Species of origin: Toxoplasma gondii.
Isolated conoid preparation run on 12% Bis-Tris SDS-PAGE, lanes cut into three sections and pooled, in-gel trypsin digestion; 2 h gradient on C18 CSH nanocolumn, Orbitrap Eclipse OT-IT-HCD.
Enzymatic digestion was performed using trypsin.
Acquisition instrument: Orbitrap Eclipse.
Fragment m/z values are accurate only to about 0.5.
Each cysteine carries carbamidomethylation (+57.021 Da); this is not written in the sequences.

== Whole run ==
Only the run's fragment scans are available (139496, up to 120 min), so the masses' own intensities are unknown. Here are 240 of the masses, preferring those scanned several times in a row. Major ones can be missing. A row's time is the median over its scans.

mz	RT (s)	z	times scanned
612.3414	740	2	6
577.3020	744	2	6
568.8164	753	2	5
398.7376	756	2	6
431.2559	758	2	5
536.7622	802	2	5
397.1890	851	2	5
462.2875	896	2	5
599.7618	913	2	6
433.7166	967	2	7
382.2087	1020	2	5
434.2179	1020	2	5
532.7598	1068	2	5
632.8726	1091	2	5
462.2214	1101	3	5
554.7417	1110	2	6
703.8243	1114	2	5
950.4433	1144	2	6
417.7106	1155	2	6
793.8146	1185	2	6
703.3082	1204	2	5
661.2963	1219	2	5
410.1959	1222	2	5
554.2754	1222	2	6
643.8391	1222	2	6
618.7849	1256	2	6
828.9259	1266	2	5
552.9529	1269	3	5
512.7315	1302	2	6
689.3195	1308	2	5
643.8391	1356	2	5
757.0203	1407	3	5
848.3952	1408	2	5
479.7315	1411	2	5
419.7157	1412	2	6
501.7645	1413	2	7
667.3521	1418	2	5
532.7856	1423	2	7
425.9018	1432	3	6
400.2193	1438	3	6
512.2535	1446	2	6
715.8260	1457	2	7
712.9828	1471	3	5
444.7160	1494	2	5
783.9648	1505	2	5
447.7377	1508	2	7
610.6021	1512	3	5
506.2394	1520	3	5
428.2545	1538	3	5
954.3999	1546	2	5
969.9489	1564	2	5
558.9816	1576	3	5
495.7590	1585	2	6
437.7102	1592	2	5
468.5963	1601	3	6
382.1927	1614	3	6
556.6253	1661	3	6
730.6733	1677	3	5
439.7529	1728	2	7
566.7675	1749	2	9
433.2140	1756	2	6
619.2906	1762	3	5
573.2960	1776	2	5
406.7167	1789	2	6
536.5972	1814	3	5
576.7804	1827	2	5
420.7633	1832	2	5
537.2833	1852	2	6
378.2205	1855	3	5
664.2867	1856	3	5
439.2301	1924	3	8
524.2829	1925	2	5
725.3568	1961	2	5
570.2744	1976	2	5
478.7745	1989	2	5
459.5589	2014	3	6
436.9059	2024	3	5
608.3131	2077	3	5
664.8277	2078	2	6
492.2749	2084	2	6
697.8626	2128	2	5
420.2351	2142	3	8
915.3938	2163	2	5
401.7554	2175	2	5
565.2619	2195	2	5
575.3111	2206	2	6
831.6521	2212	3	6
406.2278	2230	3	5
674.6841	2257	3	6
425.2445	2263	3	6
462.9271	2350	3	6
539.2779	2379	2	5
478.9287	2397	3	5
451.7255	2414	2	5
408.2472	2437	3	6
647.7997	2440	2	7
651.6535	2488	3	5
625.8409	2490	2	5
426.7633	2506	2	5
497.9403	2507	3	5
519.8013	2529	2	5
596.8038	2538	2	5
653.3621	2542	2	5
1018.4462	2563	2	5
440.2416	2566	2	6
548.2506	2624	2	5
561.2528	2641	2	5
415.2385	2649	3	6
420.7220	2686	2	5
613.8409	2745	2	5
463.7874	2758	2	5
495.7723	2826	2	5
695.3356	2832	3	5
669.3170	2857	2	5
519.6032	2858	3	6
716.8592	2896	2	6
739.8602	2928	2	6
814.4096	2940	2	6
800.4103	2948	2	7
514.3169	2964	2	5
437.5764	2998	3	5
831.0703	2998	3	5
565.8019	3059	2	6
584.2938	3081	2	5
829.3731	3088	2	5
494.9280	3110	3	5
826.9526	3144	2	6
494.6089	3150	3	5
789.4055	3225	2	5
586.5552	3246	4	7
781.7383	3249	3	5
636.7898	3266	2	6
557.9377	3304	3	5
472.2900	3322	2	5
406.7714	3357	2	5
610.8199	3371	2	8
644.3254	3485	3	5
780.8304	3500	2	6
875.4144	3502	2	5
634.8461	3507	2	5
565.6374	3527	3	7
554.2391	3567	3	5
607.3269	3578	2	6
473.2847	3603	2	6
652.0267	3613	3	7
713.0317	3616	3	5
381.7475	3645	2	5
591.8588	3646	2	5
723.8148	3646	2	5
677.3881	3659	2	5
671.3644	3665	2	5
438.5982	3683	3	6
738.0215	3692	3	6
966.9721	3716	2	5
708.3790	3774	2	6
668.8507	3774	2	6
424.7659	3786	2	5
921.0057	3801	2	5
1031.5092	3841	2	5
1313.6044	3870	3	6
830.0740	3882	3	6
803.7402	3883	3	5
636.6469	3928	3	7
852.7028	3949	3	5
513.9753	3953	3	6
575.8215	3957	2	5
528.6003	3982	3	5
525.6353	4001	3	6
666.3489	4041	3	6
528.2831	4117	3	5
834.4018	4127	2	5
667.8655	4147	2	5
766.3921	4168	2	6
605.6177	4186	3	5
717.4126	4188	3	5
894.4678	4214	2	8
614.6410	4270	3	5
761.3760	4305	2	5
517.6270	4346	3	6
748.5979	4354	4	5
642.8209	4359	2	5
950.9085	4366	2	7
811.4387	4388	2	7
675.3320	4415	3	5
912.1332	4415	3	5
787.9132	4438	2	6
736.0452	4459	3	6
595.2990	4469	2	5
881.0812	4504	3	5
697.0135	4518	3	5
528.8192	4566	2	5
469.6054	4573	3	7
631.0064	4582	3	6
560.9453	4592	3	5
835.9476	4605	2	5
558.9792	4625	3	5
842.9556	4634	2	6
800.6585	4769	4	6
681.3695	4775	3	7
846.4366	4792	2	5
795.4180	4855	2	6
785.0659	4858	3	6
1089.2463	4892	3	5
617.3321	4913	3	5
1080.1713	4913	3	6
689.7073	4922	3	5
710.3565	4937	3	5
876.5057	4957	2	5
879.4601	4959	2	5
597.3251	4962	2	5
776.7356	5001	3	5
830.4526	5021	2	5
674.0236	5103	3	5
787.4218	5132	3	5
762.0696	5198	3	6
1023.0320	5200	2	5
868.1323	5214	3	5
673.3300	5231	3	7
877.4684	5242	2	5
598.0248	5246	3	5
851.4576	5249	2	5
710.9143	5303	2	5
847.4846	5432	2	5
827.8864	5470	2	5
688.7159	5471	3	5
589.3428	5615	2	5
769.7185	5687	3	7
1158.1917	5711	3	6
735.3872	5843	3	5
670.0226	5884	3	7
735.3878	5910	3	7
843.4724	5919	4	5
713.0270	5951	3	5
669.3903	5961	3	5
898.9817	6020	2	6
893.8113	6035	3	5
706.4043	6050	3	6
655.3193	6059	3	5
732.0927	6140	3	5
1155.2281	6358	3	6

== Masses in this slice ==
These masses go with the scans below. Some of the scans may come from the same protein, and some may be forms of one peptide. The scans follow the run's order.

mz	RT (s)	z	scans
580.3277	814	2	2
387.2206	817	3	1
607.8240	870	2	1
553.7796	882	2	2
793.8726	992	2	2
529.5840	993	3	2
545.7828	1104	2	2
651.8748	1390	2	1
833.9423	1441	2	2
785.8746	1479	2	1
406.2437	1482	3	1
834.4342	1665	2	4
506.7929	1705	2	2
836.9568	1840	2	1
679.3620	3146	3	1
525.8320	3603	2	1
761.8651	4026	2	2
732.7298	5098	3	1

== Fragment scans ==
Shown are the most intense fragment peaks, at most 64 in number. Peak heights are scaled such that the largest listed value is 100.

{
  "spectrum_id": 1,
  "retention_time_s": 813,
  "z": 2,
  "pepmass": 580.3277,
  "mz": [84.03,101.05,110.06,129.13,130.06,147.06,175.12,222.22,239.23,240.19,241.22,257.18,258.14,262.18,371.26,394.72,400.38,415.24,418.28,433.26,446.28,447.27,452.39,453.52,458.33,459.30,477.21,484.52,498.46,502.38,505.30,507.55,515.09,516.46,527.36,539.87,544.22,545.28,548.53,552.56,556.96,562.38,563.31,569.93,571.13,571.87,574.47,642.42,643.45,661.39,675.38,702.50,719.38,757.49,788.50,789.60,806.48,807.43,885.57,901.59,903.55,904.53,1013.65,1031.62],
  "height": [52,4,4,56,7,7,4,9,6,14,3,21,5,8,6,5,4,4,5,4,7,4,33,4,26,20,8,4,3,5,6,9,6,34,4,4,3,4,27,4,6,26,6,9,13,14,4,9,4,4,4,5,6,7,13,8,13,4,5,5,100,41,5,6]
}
Peptide: KKPSGGFPVDK (confidence 0.99)
Source protein: Uncharacterized protein (TGME49_249970, A0A125YY72)
Fragment ions:
147.06 → y1
262.18 → y2
458.33 → y4
719.38 → y7
806.48 → y8
903.55 → y9
452.39 → y9(2+)
1031.62 → y10
516.46 → y10(2+)
257.18 → b2
702.50 → b7
129.13 → y1-18
788.50 → y8-18
885.57 → y9-18
239.23 → b2-18
240.19 → b2-17
527.36 → a6
507.55 → b10(2+) or y10-18(2+)
571.13 → parent-18(2+)
789.60 → y8-18 iso1
807.43 → y8 iso1
904.53 → y9 iso1

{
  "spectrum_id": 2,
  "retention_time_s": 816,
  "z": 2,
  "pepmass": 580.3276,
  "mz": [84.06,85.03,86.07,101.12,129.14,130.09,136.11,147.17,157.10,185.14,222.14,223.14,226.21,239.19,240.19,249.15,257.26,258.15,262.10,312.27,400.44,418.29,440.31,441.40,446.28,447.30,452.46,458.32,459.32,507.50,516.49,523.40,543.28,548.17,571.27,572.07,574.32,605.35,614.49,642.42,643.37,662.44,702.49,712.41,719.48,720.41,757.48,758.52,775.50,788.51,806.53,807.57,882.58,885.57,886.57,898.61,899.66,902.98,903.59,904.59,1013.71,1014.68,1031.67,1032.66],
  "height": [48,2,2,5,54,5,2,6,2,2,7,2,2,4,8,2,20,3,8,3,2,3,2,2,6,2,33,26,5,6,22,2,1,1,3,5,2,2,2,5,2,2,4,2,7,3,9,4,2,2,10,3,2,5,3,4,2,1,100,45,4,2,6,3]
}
The same precursor as scan 1 and at about the same time. Shared peaks include that scan's y2, y4, y7, y8, y9, y9(2+), y10 and y10(2+).
Peptide: KKPSGGFPVDK (confidence 0.99)
Source protein: Uncharacterized protein (TGME49_249970, A0A125YY72)
Fragment ions:
147.17 → y1
262.10 → y2
458.32 → y4
719.48 → y7
806.53 → y8
903.59 → y9
452.46 → y9(2+)
1031.67 → y10
516.49 → y10(2+)
257.26 → b2
702.49 → b7
898.61 → b9
129.14 → y1-18
440.31 → y4-18
788.51 → y8-18
885.57 → y9-18
239.19 → b2-18
240.19 → b2-17
101.12 → a1
459.32 → y4 iso1
720.41 → y7 iso1
807.57 → y8 iso1
899.66 → b9 iso1
904.59 → y9 iso1
1032.66 → y10 iso1

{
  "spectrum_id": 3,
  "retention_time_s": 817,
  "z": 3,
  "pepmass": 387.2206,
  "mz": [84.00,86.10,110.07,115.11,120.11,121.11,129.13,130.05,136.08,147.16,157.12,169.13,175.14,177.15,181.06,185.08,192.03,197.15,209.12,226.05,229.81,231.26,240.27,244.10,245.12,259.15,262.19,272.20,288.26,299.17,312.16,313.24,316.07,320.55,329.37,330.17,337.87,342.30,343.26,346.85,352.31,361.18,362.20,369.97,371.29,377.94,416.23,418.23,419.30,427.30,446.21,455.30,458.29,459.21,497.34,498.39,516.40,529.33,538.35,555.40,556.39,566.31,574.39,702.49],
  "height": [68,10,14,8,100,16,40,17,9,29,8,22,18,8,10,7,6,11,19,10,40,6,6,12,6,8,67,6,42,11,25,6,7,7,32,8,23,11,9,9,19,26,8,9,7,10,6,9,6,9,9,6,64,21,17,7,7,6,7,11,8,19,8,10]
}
Same neutral mass as scan 2, at another charge and at about the same time. The peaks in common include that scan's b7, y1, y2, y4 and y10(2+).
Peptide: KKPSGGFPVDK (confidence 0.99)
Source protein: Uncharacterized protein (TGME49_249970, A0A125YY72)
Fragment ions:
147.16 → y1
262.19 → y2
361.18 → y3
458.29 → y4
229.81 → y4(2+)
516.40 → y10(2+)
555.40 → b6
702.49 → b7
240.27 → b2-17
538.35 → b6-17
129.13 → y1-18 or b2(2+)
120.11 → Imm-F
362.20 → y3 iso1
459.21 → y4 iso1

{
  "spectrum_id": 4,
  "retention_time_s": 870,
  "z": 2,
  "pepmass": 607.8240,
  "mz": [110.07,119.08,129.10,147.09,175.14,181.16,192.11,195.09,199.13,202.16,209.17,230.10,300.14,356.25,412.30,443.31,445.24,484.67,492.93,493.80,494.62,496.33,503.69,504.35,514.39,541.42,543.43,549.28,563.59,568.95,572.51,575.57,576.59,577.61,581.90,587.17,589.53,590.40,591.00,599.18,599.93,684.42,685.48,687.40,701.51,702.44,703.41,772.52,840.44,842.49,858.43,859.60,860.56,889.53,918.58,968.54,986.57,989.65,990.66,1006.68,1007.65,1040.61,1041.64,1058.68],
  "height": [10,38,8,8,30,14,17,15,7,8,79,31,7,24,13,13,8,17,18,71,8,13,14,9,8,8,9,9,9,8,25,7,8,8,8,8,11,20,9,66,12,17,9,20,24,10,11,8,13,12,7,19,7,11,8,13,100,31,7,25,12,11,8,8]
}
Peptide: AHFSAPSSVRR (confidence 0.99)
Source protein: Ribosomal protein RPL26 (RPL26, A0A125YI80)
Fragment ions:
175.14 → y1
701.51 → y6
772.52 → y7
859.60 → y8
1006.68 → y9
572.51 → y10(2+)
209.17 → b2
356.25 → b3
443.31 → b4
514.39 → b5
1040.61 → b10
412.30 → y3-18
684.42 → y6-17
842.49 → y8-17
496.33 → b5-18
181.16 → a2
599.18 → parent-18(2+)
110.07 → Imm-H
685.48 → y6-17 iso1
702.44 → y6 iso1
860.56 → y8 iso1
1007.65 → y9 iso1
1041.64 → b10 iso1

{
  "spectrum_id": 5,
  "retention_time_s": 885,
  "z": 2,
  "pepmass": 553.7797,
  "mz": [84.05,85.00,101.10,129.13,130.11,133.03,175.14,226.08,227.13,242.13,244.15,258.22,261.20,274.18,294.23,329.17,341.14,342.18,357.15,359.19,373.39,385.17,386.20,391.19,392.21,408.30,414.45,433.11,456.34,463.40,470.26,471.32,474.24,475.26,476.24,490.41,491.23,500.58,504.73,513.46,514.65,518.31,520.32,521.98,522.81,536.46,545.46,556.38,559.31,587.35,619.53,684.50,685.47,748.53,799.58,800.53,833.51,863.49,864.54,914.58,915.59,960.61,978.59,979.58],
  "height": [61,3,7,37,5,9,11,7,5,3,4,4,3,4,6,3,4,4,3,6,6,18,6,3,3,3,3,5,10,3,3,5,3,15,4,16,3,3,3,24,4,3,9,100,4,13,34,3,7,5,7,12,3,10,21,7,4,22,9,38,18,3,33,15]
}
Peptide: KDDEVM[Oxidation]VVR (confidence 0.99)
Source protein: Ribosomal protein RPL26 (RPL26, A0A125YI80)
Fragment ions:
175.14 → y1
274.18 → y2
373.39 → y3
520.32 → y4
619.53 → y5
748.53 → y6
863.49 → y7
978.59 → y8
244.15 → b2
359.19 → b3
587.35 → b5
833.51 → b7
960.61 → y8-18
226.08 → b2-18
341.14 → b3-18
470.26 → b4-18
471.32 → b4-17
914.58 → b8-18
101.10 → a1
559.31 → a5
864.54 → y7 iso1
979.58 → y8 iso1

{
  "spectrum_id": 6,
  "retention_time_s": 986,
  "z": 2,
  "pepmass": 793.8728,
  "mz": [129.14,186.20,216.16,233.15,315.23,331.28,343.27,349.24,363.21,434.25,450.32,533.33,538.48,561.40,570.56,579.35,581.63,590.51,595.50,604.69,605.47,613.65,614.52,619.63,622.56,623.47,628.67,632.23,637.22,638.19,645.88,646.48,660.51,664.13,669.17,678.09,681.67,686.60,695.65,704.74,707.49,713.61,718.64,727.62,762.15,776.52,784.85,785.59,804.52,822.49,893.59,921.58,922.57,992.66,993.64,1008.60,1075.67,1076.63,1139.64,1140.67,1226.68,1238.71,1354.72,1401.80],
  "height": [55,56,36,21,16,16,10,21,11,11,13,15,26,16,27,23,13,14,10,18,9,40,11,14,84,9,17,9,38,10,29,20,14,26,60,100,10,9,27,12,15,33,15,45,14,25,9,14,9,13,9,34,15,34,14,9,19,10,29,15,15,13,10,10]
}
Peptide: GKYTEKDVAM[Oxidation]SQVD (confidence 0.99)
Source protein: Ribosomal protein RPL26 (RPL26, A0A125YI80)
Fragment ions:
233.15 → y2
1008.60 → y9
1238.71 → y11
1401.80 → y12
186.20 → b2
349.24 → b3
450.32 → b4
579.35 → b5
707.49 → b6
822.49 → b7
921.58 → b8
992.66 → b9
1139.64 → b10
570.56 → b10(2+)
1226.68 → b11
1354.72 → b12
678.09 → b12(2+)
727.62 → b13(2+)
343.27 → y3-18
331.28 → b3-18
561.40 → b5-18
804.52 → b7-18
784.85 → parent-18(2+)
922.57 → b8 iso1
993.64 → b9 iso1
1140.67 → b10 iso1

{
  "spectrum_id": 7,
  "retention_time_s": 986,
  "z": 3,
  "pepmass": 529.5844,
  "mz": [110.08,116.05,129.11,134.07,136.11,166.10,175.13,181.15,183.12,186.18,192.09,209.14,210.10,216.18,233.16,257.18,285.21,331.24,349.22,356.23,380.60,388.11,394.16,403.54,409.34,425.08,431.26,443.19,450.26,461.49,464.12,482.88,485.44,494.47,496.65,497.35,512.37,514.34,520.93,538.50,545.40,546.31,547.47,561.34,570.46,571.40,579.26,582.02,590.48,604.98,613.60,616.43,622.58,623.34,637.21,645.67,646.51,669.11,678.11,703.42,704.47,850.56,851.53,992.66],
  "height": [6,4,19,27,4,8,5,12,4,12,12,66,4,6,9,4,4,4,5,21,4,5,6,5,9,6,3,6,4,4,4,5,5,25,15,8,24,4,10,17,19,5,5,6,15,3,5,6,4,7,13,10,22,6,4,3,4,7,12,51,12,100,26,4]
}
Same neutral mass as scan 6, in a different charge state and at about the same time. Recurring here: scan 6's b2, b3, b4, b5, b9, b10(2+), b12(2+) and y2.
Peptide: GKYTEKDVAM[Oxidation]SQVD (confidence 0.99)
Source protein: Ribosomal protein RPL26 (RPL26, A0A125YI80)
Fragment ions:
134.07 → y1
233.16 → y2
186.18 → b2
349.22 → b3
450.26 → b4
579.26 → b5
461.49 → b8(2+)
992.66 → b9
570.46 → b10(2+)
613.60 → b11(2+)
678.11 → b12(2+)
116.05 → y1-18
431.26 → y4-17
331.24 → b3-18
136.11 → Imm-Y

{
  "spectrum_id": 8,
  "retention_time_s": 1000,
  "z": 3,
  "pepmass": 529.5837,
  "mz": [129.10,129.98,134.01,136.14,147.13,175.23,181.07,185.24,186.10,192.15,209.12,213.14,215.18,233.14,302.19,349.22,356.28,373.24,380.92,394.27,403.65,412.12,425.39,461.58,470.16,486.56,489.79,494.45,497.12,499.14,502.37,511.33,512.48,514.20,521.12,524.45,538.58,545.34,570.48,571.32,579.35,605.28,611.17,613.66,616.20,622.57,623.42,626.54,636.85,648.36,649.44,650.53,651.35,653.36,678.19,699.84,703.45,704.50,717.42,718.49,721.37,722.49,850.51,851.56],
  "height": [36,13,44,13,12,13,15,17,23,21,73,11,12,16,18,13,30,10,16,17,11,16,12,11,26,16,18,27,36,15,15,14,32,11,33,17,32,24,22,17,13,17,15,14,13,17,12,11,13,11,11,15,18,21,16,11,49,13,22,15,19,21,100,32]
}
The same neutral mass as scan 6, in a different charge state and at about the same time. Shared peaks include that scan's b2, b3, b5, b10(2+) and y2.
Peptide: GKYTEKDVAM[Oxidation]SQVD (confidence 0.99)
Source protein: Ribosomal protein RPL26 (RPL26, A0A125YI80)
Fragment ions:
134.01 → y1
233.14 → y2
186.10 → b2
349.22 → b3
175.23 → b3(2+)
579.35 → b5
461.58 → b8(2+)
497.12 → b9(2+)
570.48 → b10(2+)
136.14 → Imm-Y

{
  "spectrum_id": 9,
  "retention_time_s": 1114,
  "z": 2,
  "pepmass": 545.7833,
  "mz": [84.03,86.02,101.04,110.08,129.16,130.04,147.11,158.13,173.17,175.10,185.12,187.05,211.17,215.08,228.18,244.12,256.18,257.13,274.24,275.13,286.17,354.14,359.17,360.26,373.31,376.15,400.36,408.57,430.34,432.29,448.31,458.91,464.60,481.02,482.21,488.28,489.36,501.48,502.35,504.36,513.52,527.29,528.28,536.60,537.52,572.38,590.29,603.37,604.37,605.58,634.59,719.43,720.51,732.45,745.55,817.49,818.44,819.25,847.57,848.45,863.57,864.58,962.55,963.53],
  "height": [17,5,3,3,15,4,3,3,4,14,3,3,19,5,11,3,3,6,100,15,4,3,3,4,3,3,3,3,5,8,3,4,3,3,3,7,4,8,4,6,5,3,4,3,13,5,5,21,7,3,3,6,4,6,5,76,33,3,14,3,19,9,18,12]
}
Compared with scan 5, this peptide measures about 15.99 Da lighter. Recurring here: scan 5's b2, b3, y1, y2 and y3. Moved by the same mass: scan 5's b7 to 817.49, y4 to 504.36, y5 to 603.37, y6 to 732.45, y7 to 847.57.
Peptide: KDDEVMVVR (confidence 0.99)
Source protein: Ribosomal protein RPL26 (RPL26, A0A125YI80)
Fragment ions:
175.10 → y1
274.24 → y2
373.31 → y3
504.36 → y4
603.37 → y5
732.45 → y6
847.57 → y7
962.55 → y8
244.12 → b2
359.17 → b3
488.28 → b4
817.49 → b7
158.13 → y1-17
256.18 → y2-18
257.13 → y2-17
604.37 → y5 iso1
818.44 → b7 iso1
848.45 → y7 iso1
963.53 → y8 iso1

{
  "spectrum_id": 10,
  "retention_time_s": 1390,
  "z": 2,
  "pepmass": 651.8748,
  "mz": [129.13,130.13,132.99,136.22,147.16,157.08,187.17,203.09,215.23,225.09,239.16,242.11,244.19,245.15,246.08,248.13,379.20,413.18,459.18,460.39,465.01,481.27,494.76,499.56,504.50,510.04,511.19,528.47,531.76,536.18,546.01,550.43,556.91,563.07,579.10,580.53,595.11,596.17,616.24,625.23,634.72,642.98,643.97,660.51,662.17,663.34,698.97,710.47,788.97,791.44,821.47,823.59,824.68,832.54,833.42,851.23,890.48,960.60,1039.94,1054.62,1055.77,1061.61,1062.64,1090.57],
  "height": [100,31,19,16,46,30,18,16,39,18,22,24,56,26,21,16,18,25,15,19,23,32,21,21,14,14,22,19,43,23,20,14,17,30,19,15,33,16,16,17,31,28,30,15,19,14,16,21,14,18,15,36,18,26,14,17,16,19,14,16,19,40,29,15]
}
Peptide: LKTHLFSETVK (confidence 0.99)
Source protein: Uncharacterized protein (TGME49_249970, A0A125YY72)
Fragment ions:
147.16 → y1
563.07 → y5
710.47 → y6
823.59 → y7
960.60 → y8
1061.61 → y9
531.76 → y9(2+)
242.11 → b2
129.13 → y1-18
459.18 → y4-17
225.09 → b2-17
642.98 → parent-18(2+)
824.68 → y7 iso1
1062.64 → y9 iso1

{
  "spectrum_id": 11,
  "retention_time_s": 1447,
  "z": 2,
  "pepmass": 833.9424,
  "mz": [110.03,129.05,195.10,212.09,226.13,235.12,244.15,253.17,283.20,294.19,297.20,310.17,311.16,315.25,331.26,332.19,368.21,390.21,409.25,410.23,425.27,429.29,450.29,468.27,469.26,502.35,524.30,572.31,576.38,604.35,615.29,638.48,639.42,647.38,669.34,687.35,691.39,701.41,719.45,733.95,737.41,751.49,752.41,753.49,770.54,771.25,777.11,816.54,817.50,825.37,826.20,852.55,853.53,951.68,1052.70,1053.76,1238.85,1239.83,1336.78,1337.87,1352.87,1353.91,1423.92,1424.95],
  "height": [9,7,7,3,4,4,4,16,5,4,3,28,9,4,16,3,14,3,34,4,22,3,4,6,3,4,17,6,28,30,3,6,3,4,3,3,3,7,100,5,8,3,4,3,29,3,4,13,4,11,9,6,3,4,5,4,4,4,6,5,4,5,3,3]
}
Peptide: DKANGETVTIGIHPSK (confidence 0.99)
Source protein: Ribosomal protein RPL26 (RPL26, A0A125YI80)
Fragment ions:
331.26 → y3
638.48 → y6
751.49 → y7
852.55 → y8
951.68 → y9
1052.70 → y10
1238.85 → y12
1352.87 → y13
1423.92 → y14
244.15 → b2
315.25 → b3
429.29 → b4
615.29 → b6
1336.78 → b13
450.29 → y4-18
226.13 → b2-18
297.20 → b3-18
110.03 → Imm-H
639.42 → y6 iso1
853.53 → y8 iso1
1053.76 → y10 iso1
1337.87 → b13 iso1
1424.95 → y14 iso1

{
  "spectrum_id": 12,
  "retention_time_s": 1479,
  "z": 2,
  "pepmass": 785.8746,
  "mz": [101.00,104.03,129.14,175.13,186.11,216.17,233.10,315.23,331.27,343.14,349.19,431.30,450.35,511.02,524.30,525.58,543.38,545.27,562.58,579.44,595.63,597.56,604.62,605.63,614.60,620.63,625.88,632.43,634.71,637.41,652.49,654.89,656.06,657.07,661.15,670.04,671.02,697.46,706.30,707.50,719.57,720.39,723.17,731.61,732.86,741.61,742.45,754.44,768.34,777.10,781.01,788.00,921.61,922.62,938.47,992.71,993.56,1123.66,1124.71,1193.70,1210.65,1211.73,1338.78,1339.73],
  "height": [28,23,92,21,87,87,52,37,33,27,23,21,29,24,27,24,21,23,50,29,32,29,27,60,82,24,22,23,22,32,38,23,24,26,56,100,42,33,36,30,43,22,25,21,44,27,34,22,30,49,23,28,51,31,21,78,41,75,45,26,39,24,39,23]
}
Compared with scan 8, this peptide measures about 15.99 Da lighter. The peaks in common include that scan's b2, b3 and y2.
Peptide: GKYTEKDVAMSQVD (confidence 0.99)
Source protein: Ribosomal protein RPL26 (RPL26, A0A125YI80)
Fragment ions:
233.10 → y2
186.11 → b2
349.19 → b3
450.35 → b4
921.61 → b8
1123.66 → b10
1210.65 → b11
1338.78 → b12
670.04 → b12(2+)
719.57 → b13(2+)
343.14 → y3-18
431.30 → y4-17
632.43 → y6-18
331.27 → b3-18
1193.70 → b11-17
579.44 → y5 or b5
992.71 → y9 or b9
777.10 → parent-18(2+)
104.03 → Imm-M
922.62 → b8 iso1
1124.71 → b10 iso1
1211.73 → b11 iso1
1339.73 → b12 iso1

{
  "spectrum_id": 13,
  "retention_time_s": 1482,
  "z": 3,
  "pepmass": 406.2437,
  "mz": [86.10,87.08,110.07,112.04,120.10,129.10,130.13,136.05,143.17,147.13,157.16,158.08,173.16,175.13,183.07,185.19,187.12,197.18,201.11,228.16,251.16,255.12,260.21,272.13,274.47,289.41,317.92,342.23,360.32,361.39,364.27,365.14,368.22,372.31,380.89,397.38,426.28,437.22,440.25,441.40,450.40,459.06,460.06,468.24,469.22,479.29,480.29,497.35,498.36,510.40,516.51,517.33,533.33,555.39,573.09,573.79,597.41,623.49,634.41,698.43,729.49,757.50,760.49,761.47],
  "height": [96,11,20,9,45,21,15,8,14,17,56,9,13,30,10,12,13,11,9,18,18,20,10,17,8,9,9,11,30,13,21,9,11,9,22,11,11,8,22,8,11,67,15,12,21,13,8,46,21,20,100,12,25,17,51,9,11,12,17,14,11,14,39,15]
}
Peptide: RAPDGPLLHIK (confidence 0.99)
Source protein: Uncharacterized protein (TGME49_249970, A0A125YY72)
Fragment ions:
147.13 → y1
260.21 → y2
397.38 → y3
510.40 → y4
623.49 → y5
228.16 → b2
440.25 → b4
497.35 → b5
129.10 → a1 or y1-18
479.29 → b9(2+) or b5-18
86.10 → Imm-L/I
110.07 → Imm-H
441.40 → b4 iso1

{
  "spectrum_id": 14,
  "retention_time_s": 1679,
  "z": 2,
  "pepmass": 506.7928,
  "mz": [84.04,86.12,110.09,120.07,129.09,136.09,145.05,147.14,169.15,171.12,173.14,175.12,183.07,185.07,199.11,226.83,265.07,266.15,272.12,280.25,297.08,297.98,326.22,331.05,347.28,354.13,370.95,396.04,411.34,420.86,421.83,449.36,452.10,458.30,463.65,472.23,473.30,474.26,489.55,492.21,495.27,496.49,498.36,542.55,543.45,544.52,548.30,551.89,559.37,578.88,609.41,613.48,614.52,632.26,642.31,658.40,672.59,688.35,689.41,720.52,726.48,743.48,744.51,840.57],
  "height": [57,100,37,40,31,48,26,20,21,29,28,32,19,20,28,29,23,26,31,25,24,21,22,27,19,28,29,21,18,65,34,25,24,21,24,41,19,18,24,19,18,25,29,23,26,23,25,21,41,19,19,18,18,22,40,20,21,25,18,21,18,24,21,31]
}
Peptide: TAPTVAPSLR (confidence 0.99)
Source protein: Uncharacterized protein (TGRH88_082590, A0A7J6K669)
Fragment ions:
175.12 → y1
472.23 → y4
543.45 → y5
272.12 → y5(2+)
642.31 → y6
743.48 → y7
840.57 → y8
420.86 → y8(2+)
173.14 → b2
145.05 → a2
86.12 → Imm-L/I

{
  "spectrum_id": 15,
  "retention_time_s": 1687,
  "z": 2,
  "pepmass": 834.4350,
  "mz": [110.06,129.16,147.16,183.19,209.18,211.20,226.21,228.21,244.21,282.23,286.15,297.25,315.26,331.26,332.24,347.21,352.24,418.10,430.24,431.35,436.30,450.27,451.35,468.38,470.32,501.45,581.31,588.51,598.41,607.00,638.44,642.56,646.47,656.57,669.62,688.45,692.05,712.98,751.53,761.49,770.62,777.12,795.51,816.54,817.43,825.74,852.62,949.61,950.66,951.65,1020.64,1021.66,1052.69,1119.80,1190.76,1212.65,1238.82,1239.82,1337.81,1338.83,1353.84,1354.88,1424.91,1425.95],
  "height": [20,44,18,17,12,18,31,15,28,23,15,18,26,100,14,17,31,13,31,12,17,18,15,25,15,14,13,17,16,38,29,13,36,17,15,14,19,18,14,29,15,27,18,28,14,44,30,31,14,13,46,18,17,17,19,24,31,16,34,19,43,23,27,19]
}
Relative to scan 11, this peptide measures about 0.99 Da heavier. Shared peaks include that scan's b3, y3, y6, y7, y8, y9, y10 and y12.
Peptide: DKAN[Deamidated]GETVTIGIHPSK (confidence 0.98)
Source protein: Ribosomal protein RPL26 (RPL26, A0A125YI80)
Fragment ions:
147.16 → y1
331.26 → y3
468.38 → y4
581.31 → y5
638.44 → y6
751.53 → y7
852.62 → y8
951.65 → y9
1052.69 → y10
1238.82 → y12
1353.84 → y13
1424.91 → y14
712.98 → y14(2+)
777.12 → y15(2+)
244.21 → b2
315.26 → b3
430.24 → b4
816.54 → b8
1337.81 → b13
669.62 → b13(2+)
761.49 → b15(2+)
129.16 → y1-18
226.21 → b2-18
297.25 → b3-18
470.32 → b5-17
598.41 → b6-18
825.74 → parent-18(2+)
110.06 → Imm-H
431.35 → b4 iso1
817.43 → b8 iso1
1239.82 → y12 iso1
1338.83 → b13 iso1
1354.88 → y13 iso1
1425.95 → y14 iso1

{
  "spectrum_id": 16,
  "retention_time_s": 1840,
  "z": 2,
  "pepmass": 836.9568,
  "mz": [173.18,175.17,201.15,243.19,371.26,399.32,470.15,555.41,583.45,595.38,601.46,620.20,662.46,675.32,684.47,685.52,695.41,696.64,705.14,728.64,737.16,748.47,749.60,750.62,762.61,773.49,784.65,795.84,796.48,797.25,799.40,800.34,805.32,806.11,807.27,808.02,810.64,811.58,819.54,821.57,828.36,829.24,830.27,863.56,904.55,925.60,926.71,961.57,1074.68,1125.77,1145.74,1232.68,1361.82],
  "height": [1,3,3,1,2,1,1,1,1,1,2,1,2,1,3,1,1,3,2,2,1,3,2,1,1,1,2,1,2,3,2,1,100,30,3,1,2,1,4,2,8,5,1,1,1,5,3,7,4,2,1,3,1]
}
Compared with scan 5, this peptide measures about 566.35 Da heavier. Shared peaks include that scan's y1 and y6. Moved by the same mass: scan 5's b2 to 810.64 (b7 here), b3 to 925.60 (b8 here).
Peptide: SLPIRKDDEVM[Oxidation]VVR (confidence 0.90)
Source protein: Ribosomal protein RPL26 (RPL26, A0A125YI80)
Fragment ions:
175.17 → y1
748.47 → y6
201.15 → b2
810.64 → b7
925.60 → b8
961.57 → y8-17
784.65 → y13-18(2+)
749.60 → y6 iso1
811.58 → b7 iso1
926.71 → b8 iso1

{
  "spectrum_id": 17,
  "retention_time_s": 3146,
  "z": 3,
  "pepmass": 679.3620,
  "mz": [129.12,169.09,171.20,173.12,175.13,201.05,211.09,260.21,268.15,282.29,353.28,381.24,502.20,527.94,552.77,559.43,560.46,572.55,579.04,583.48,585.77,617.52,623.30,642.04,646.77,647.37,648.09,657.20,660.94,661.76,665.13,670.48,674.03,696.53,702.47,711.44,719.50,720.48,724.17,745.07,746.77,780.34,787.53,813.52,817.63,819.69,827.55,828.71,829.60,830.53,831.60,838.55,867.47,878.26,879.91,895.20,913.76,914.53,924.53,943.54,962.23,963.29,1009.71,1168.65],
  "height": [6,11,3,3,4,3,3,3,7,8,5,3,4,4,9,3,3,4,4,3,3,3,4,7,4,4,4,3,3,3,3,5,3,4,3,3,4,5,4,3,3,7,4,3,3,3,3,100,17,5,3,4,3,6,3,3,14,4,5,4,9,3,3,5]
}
Peptide: IPAVPAGTCDRPALGSQLGR (confidence 0.99)
Source protein: Uncharacterized protein (TGME49_203820, S8GE22)
Fragment ions:
175.13 → y1
527.94 → y10(2+)
828.71 → y16(2+)
552.77 → y16(3+)
913.76 → y18(2+)
962.23 → y19(2+)
211.09 → b2
282.29 → b3
381.24 → b4
867.47 → b9

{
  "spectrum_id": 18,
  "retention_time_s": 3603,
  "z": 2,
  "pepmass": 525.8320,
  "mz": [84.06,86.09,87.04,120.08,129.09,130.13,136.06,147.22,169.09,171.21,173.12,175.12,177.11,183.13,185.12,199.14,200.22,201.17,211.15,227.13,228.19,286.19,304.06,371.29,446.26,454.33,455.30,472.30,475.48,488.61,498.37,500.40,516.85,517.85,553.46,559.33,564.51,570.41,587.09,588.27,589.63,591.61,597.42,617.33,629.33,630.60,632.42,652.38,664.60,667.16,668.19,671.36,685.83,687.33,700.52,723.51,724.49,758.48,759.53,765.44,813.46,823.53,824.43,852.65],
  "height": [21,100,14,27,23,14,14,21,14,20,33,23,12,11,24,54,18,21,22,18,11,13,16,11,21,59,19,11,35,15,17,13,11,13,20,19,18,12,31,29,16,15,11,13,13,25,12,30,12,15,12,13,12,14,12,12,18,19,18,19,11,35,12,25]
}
Peptide: TPSLVVPPLK (confidence 0.99)
Source protein: Uncharacterized protein (TGME49_203820, S8GE22)
Fragment ions:
147.22 → y1
454.33 → y4
553.46 → y5
652.38 → y6
765.44 → y7
852.65 → y8
475.48 → y9(2+)
199.14 → b2
286.19 → b3
498.37 → b5
597.42 → b6
129.09 → y1-18
171.21 → a2
371.29 → a4
516.85 → parent-18(2+)
86.09 → Imm-L/I
455.30 → y4 iso1

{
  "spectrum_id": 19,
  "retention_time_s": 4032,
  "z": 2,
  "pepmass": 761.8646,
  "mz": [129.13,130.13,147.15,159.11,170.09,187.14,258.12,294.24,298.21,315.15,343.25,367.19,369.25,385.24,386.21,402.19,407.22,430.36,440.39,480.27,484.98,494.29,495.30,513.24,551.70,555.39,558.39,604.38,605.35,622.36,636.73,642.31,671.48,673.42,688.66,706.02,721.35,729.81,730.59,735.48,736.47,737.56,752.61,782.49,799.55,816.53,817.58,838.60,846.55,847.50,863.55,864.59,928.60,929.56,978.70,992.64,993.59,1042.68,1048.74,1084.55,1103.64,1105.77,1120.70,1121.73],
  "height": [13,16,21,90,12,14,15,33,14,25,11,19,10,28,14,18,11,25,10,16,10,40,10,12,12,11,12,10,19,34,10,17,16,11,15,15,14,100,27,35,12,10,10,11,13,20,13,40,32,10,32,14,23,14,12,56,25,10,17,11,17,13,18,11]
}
Peptide: ESWQEQIQSLM[Oxidation]K (confidence 0.99)
Source protein: Uncharacterized protein (TGME49_249970, A0A125YY72)
Fragment ions:
147.15 → y1
294.24 → y2
407.22 → y3
494.29 → y4
622.36 → y5
735.48 → y6
863.55 → y7
992.64 → y8
1120.70 → y9
129.13 → y1-18
130.13 → y1-17
604.38 → y5-18
605.35 → y5-17
846.55 → y7-17
1103.64 → y9-17
385.24 → b3-18
513.24 → b4-18
642.31 → b5-18
159.11 → Imm-W
495.30 → y4 iso1
736.47 → y6 iso1
847.50 → y7-17 iso1
864.59 → y7 iso1
993.59 → y8 iso1
1121.73 → y9 iso1

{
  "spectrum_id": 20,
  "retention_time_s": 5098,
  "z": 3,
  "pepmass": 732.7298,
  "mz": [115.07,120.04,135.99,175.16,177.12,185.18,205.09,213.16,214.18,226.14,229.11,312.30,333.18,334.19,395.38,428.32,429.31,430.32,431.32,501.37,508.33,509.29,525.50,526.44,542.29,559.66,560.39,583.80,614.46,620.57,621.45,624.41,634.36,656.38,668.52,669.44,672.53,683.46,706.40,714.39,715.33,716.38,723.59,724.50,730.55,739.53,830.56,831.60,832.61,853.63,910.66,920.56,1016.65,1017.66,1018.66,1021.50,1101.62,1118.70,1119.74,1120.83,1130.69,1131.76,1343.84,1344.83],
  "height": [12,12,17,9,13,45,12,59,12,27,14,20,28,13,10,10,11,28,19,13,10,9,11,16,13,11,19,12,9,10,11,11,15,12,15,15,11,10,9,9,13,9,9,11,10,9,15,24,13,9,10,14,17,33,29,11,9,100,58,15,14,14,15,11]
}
Peptide: VLVITVNNPQPTTYNFTFK (confidence 0.99)
Source protein: Uncharacterized protein (TGME49_249970, A0A125YY72)
Fragment ions:
395.38 → y3
542.29 → y4
656.38 → y5
920.56 → y7
1021.50 → y8
1118.70 → y9
1343.84 → y11
672.53 → y11(2+)
213.16 → b2
312.30 → b3
526.44 → b5
739.53 → b7
853.63 → b8
1101.62 → y9-17
508.33 → b5-18
1016.65 → b18-18(2+)
185.18 → a2
120.04 → Imm-F
1119.74 → y9 iso1
1344.83 → y11 iso1

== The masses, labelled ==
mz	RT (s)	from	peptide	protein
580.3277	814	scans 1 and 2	KKPSGGFPVDK	Uncharacterized protein (A0A125YY72)
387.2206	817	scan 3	KKPSGGFPVDK	Uncharacterized protein (A0A125YY72)
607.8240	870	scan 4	AHFSAPSSVRR	RPL26
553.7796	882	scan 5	KDDEVM[Oxidation]VVR	RPL26
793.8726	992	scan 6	GKYTEKDVAM[Oxidation]SQVD	RPL26
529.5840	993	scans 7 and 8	GKYTEKDVAM[Oxidation]SQVD	RPL26
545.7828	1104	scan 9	KDDEVMVVR	RPL26
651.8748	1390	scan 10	LKTHLFSETVK	Uncharacterized protein (A0A125YY72)
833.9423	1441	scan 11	DKANGETVTIGIHPSK	RPL26
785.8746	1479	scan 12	GKYTEKDVAMSQVD	RPL26
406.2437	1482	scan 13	RAPDGPLLHIK	Uncharacterized protein (A0A125YY72)
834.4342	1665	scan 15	DKAN[Deamidated]GETVTIGIHPSK	RPL26
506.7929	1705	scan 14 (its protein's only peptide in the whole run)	TAPTVAPSLR	Uncharacterized protein (A0A7J6K669) (rests on one peptide)
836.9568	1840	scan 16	SLPIRKDDEVM[Oxidation]VVR	RPL26
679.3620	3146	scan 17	IPAVPAGTCDRPALGSQLGR	Uncharacterized protein (S8GE22)
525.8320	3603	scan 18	TPSLVVPPLK	Uncharacterized protein (S8GE22)
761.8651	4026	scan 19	ESWQEQIQSLM[Oxidation]K	Uncharacterized protein (A0A125YY72)
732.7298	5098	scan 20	VLVITVNNPQPTTYNFTFK	Uncharacterized protein (A0A125YY72)

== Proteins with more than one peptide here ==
- Scans 1, 2, 3, 10, 13, 19 and 20: 5 peptides of Uncharacterized protein (TGME49_249970, A0A125YY72). These scans cover residues 14-24, 131-141, 166-176, 189-207 and 213-224 of its 229 residues.
- Scans 4, 5, 6, 7, 8, 9, 11, 12, 15 and 16: 5 peptides of Ribosomal protein RPL26 (RPL26, A0A125YI80). These scans cover residues 17-27, 46-59, 87-102 and 128-141 of its 141 residues.
- Scans 17 and 18: 2 peptides of Uncharacterized protein (TGME49_203820, S8GE22). These scans cover residues 224-233 and 355-374 of its 1267 residues.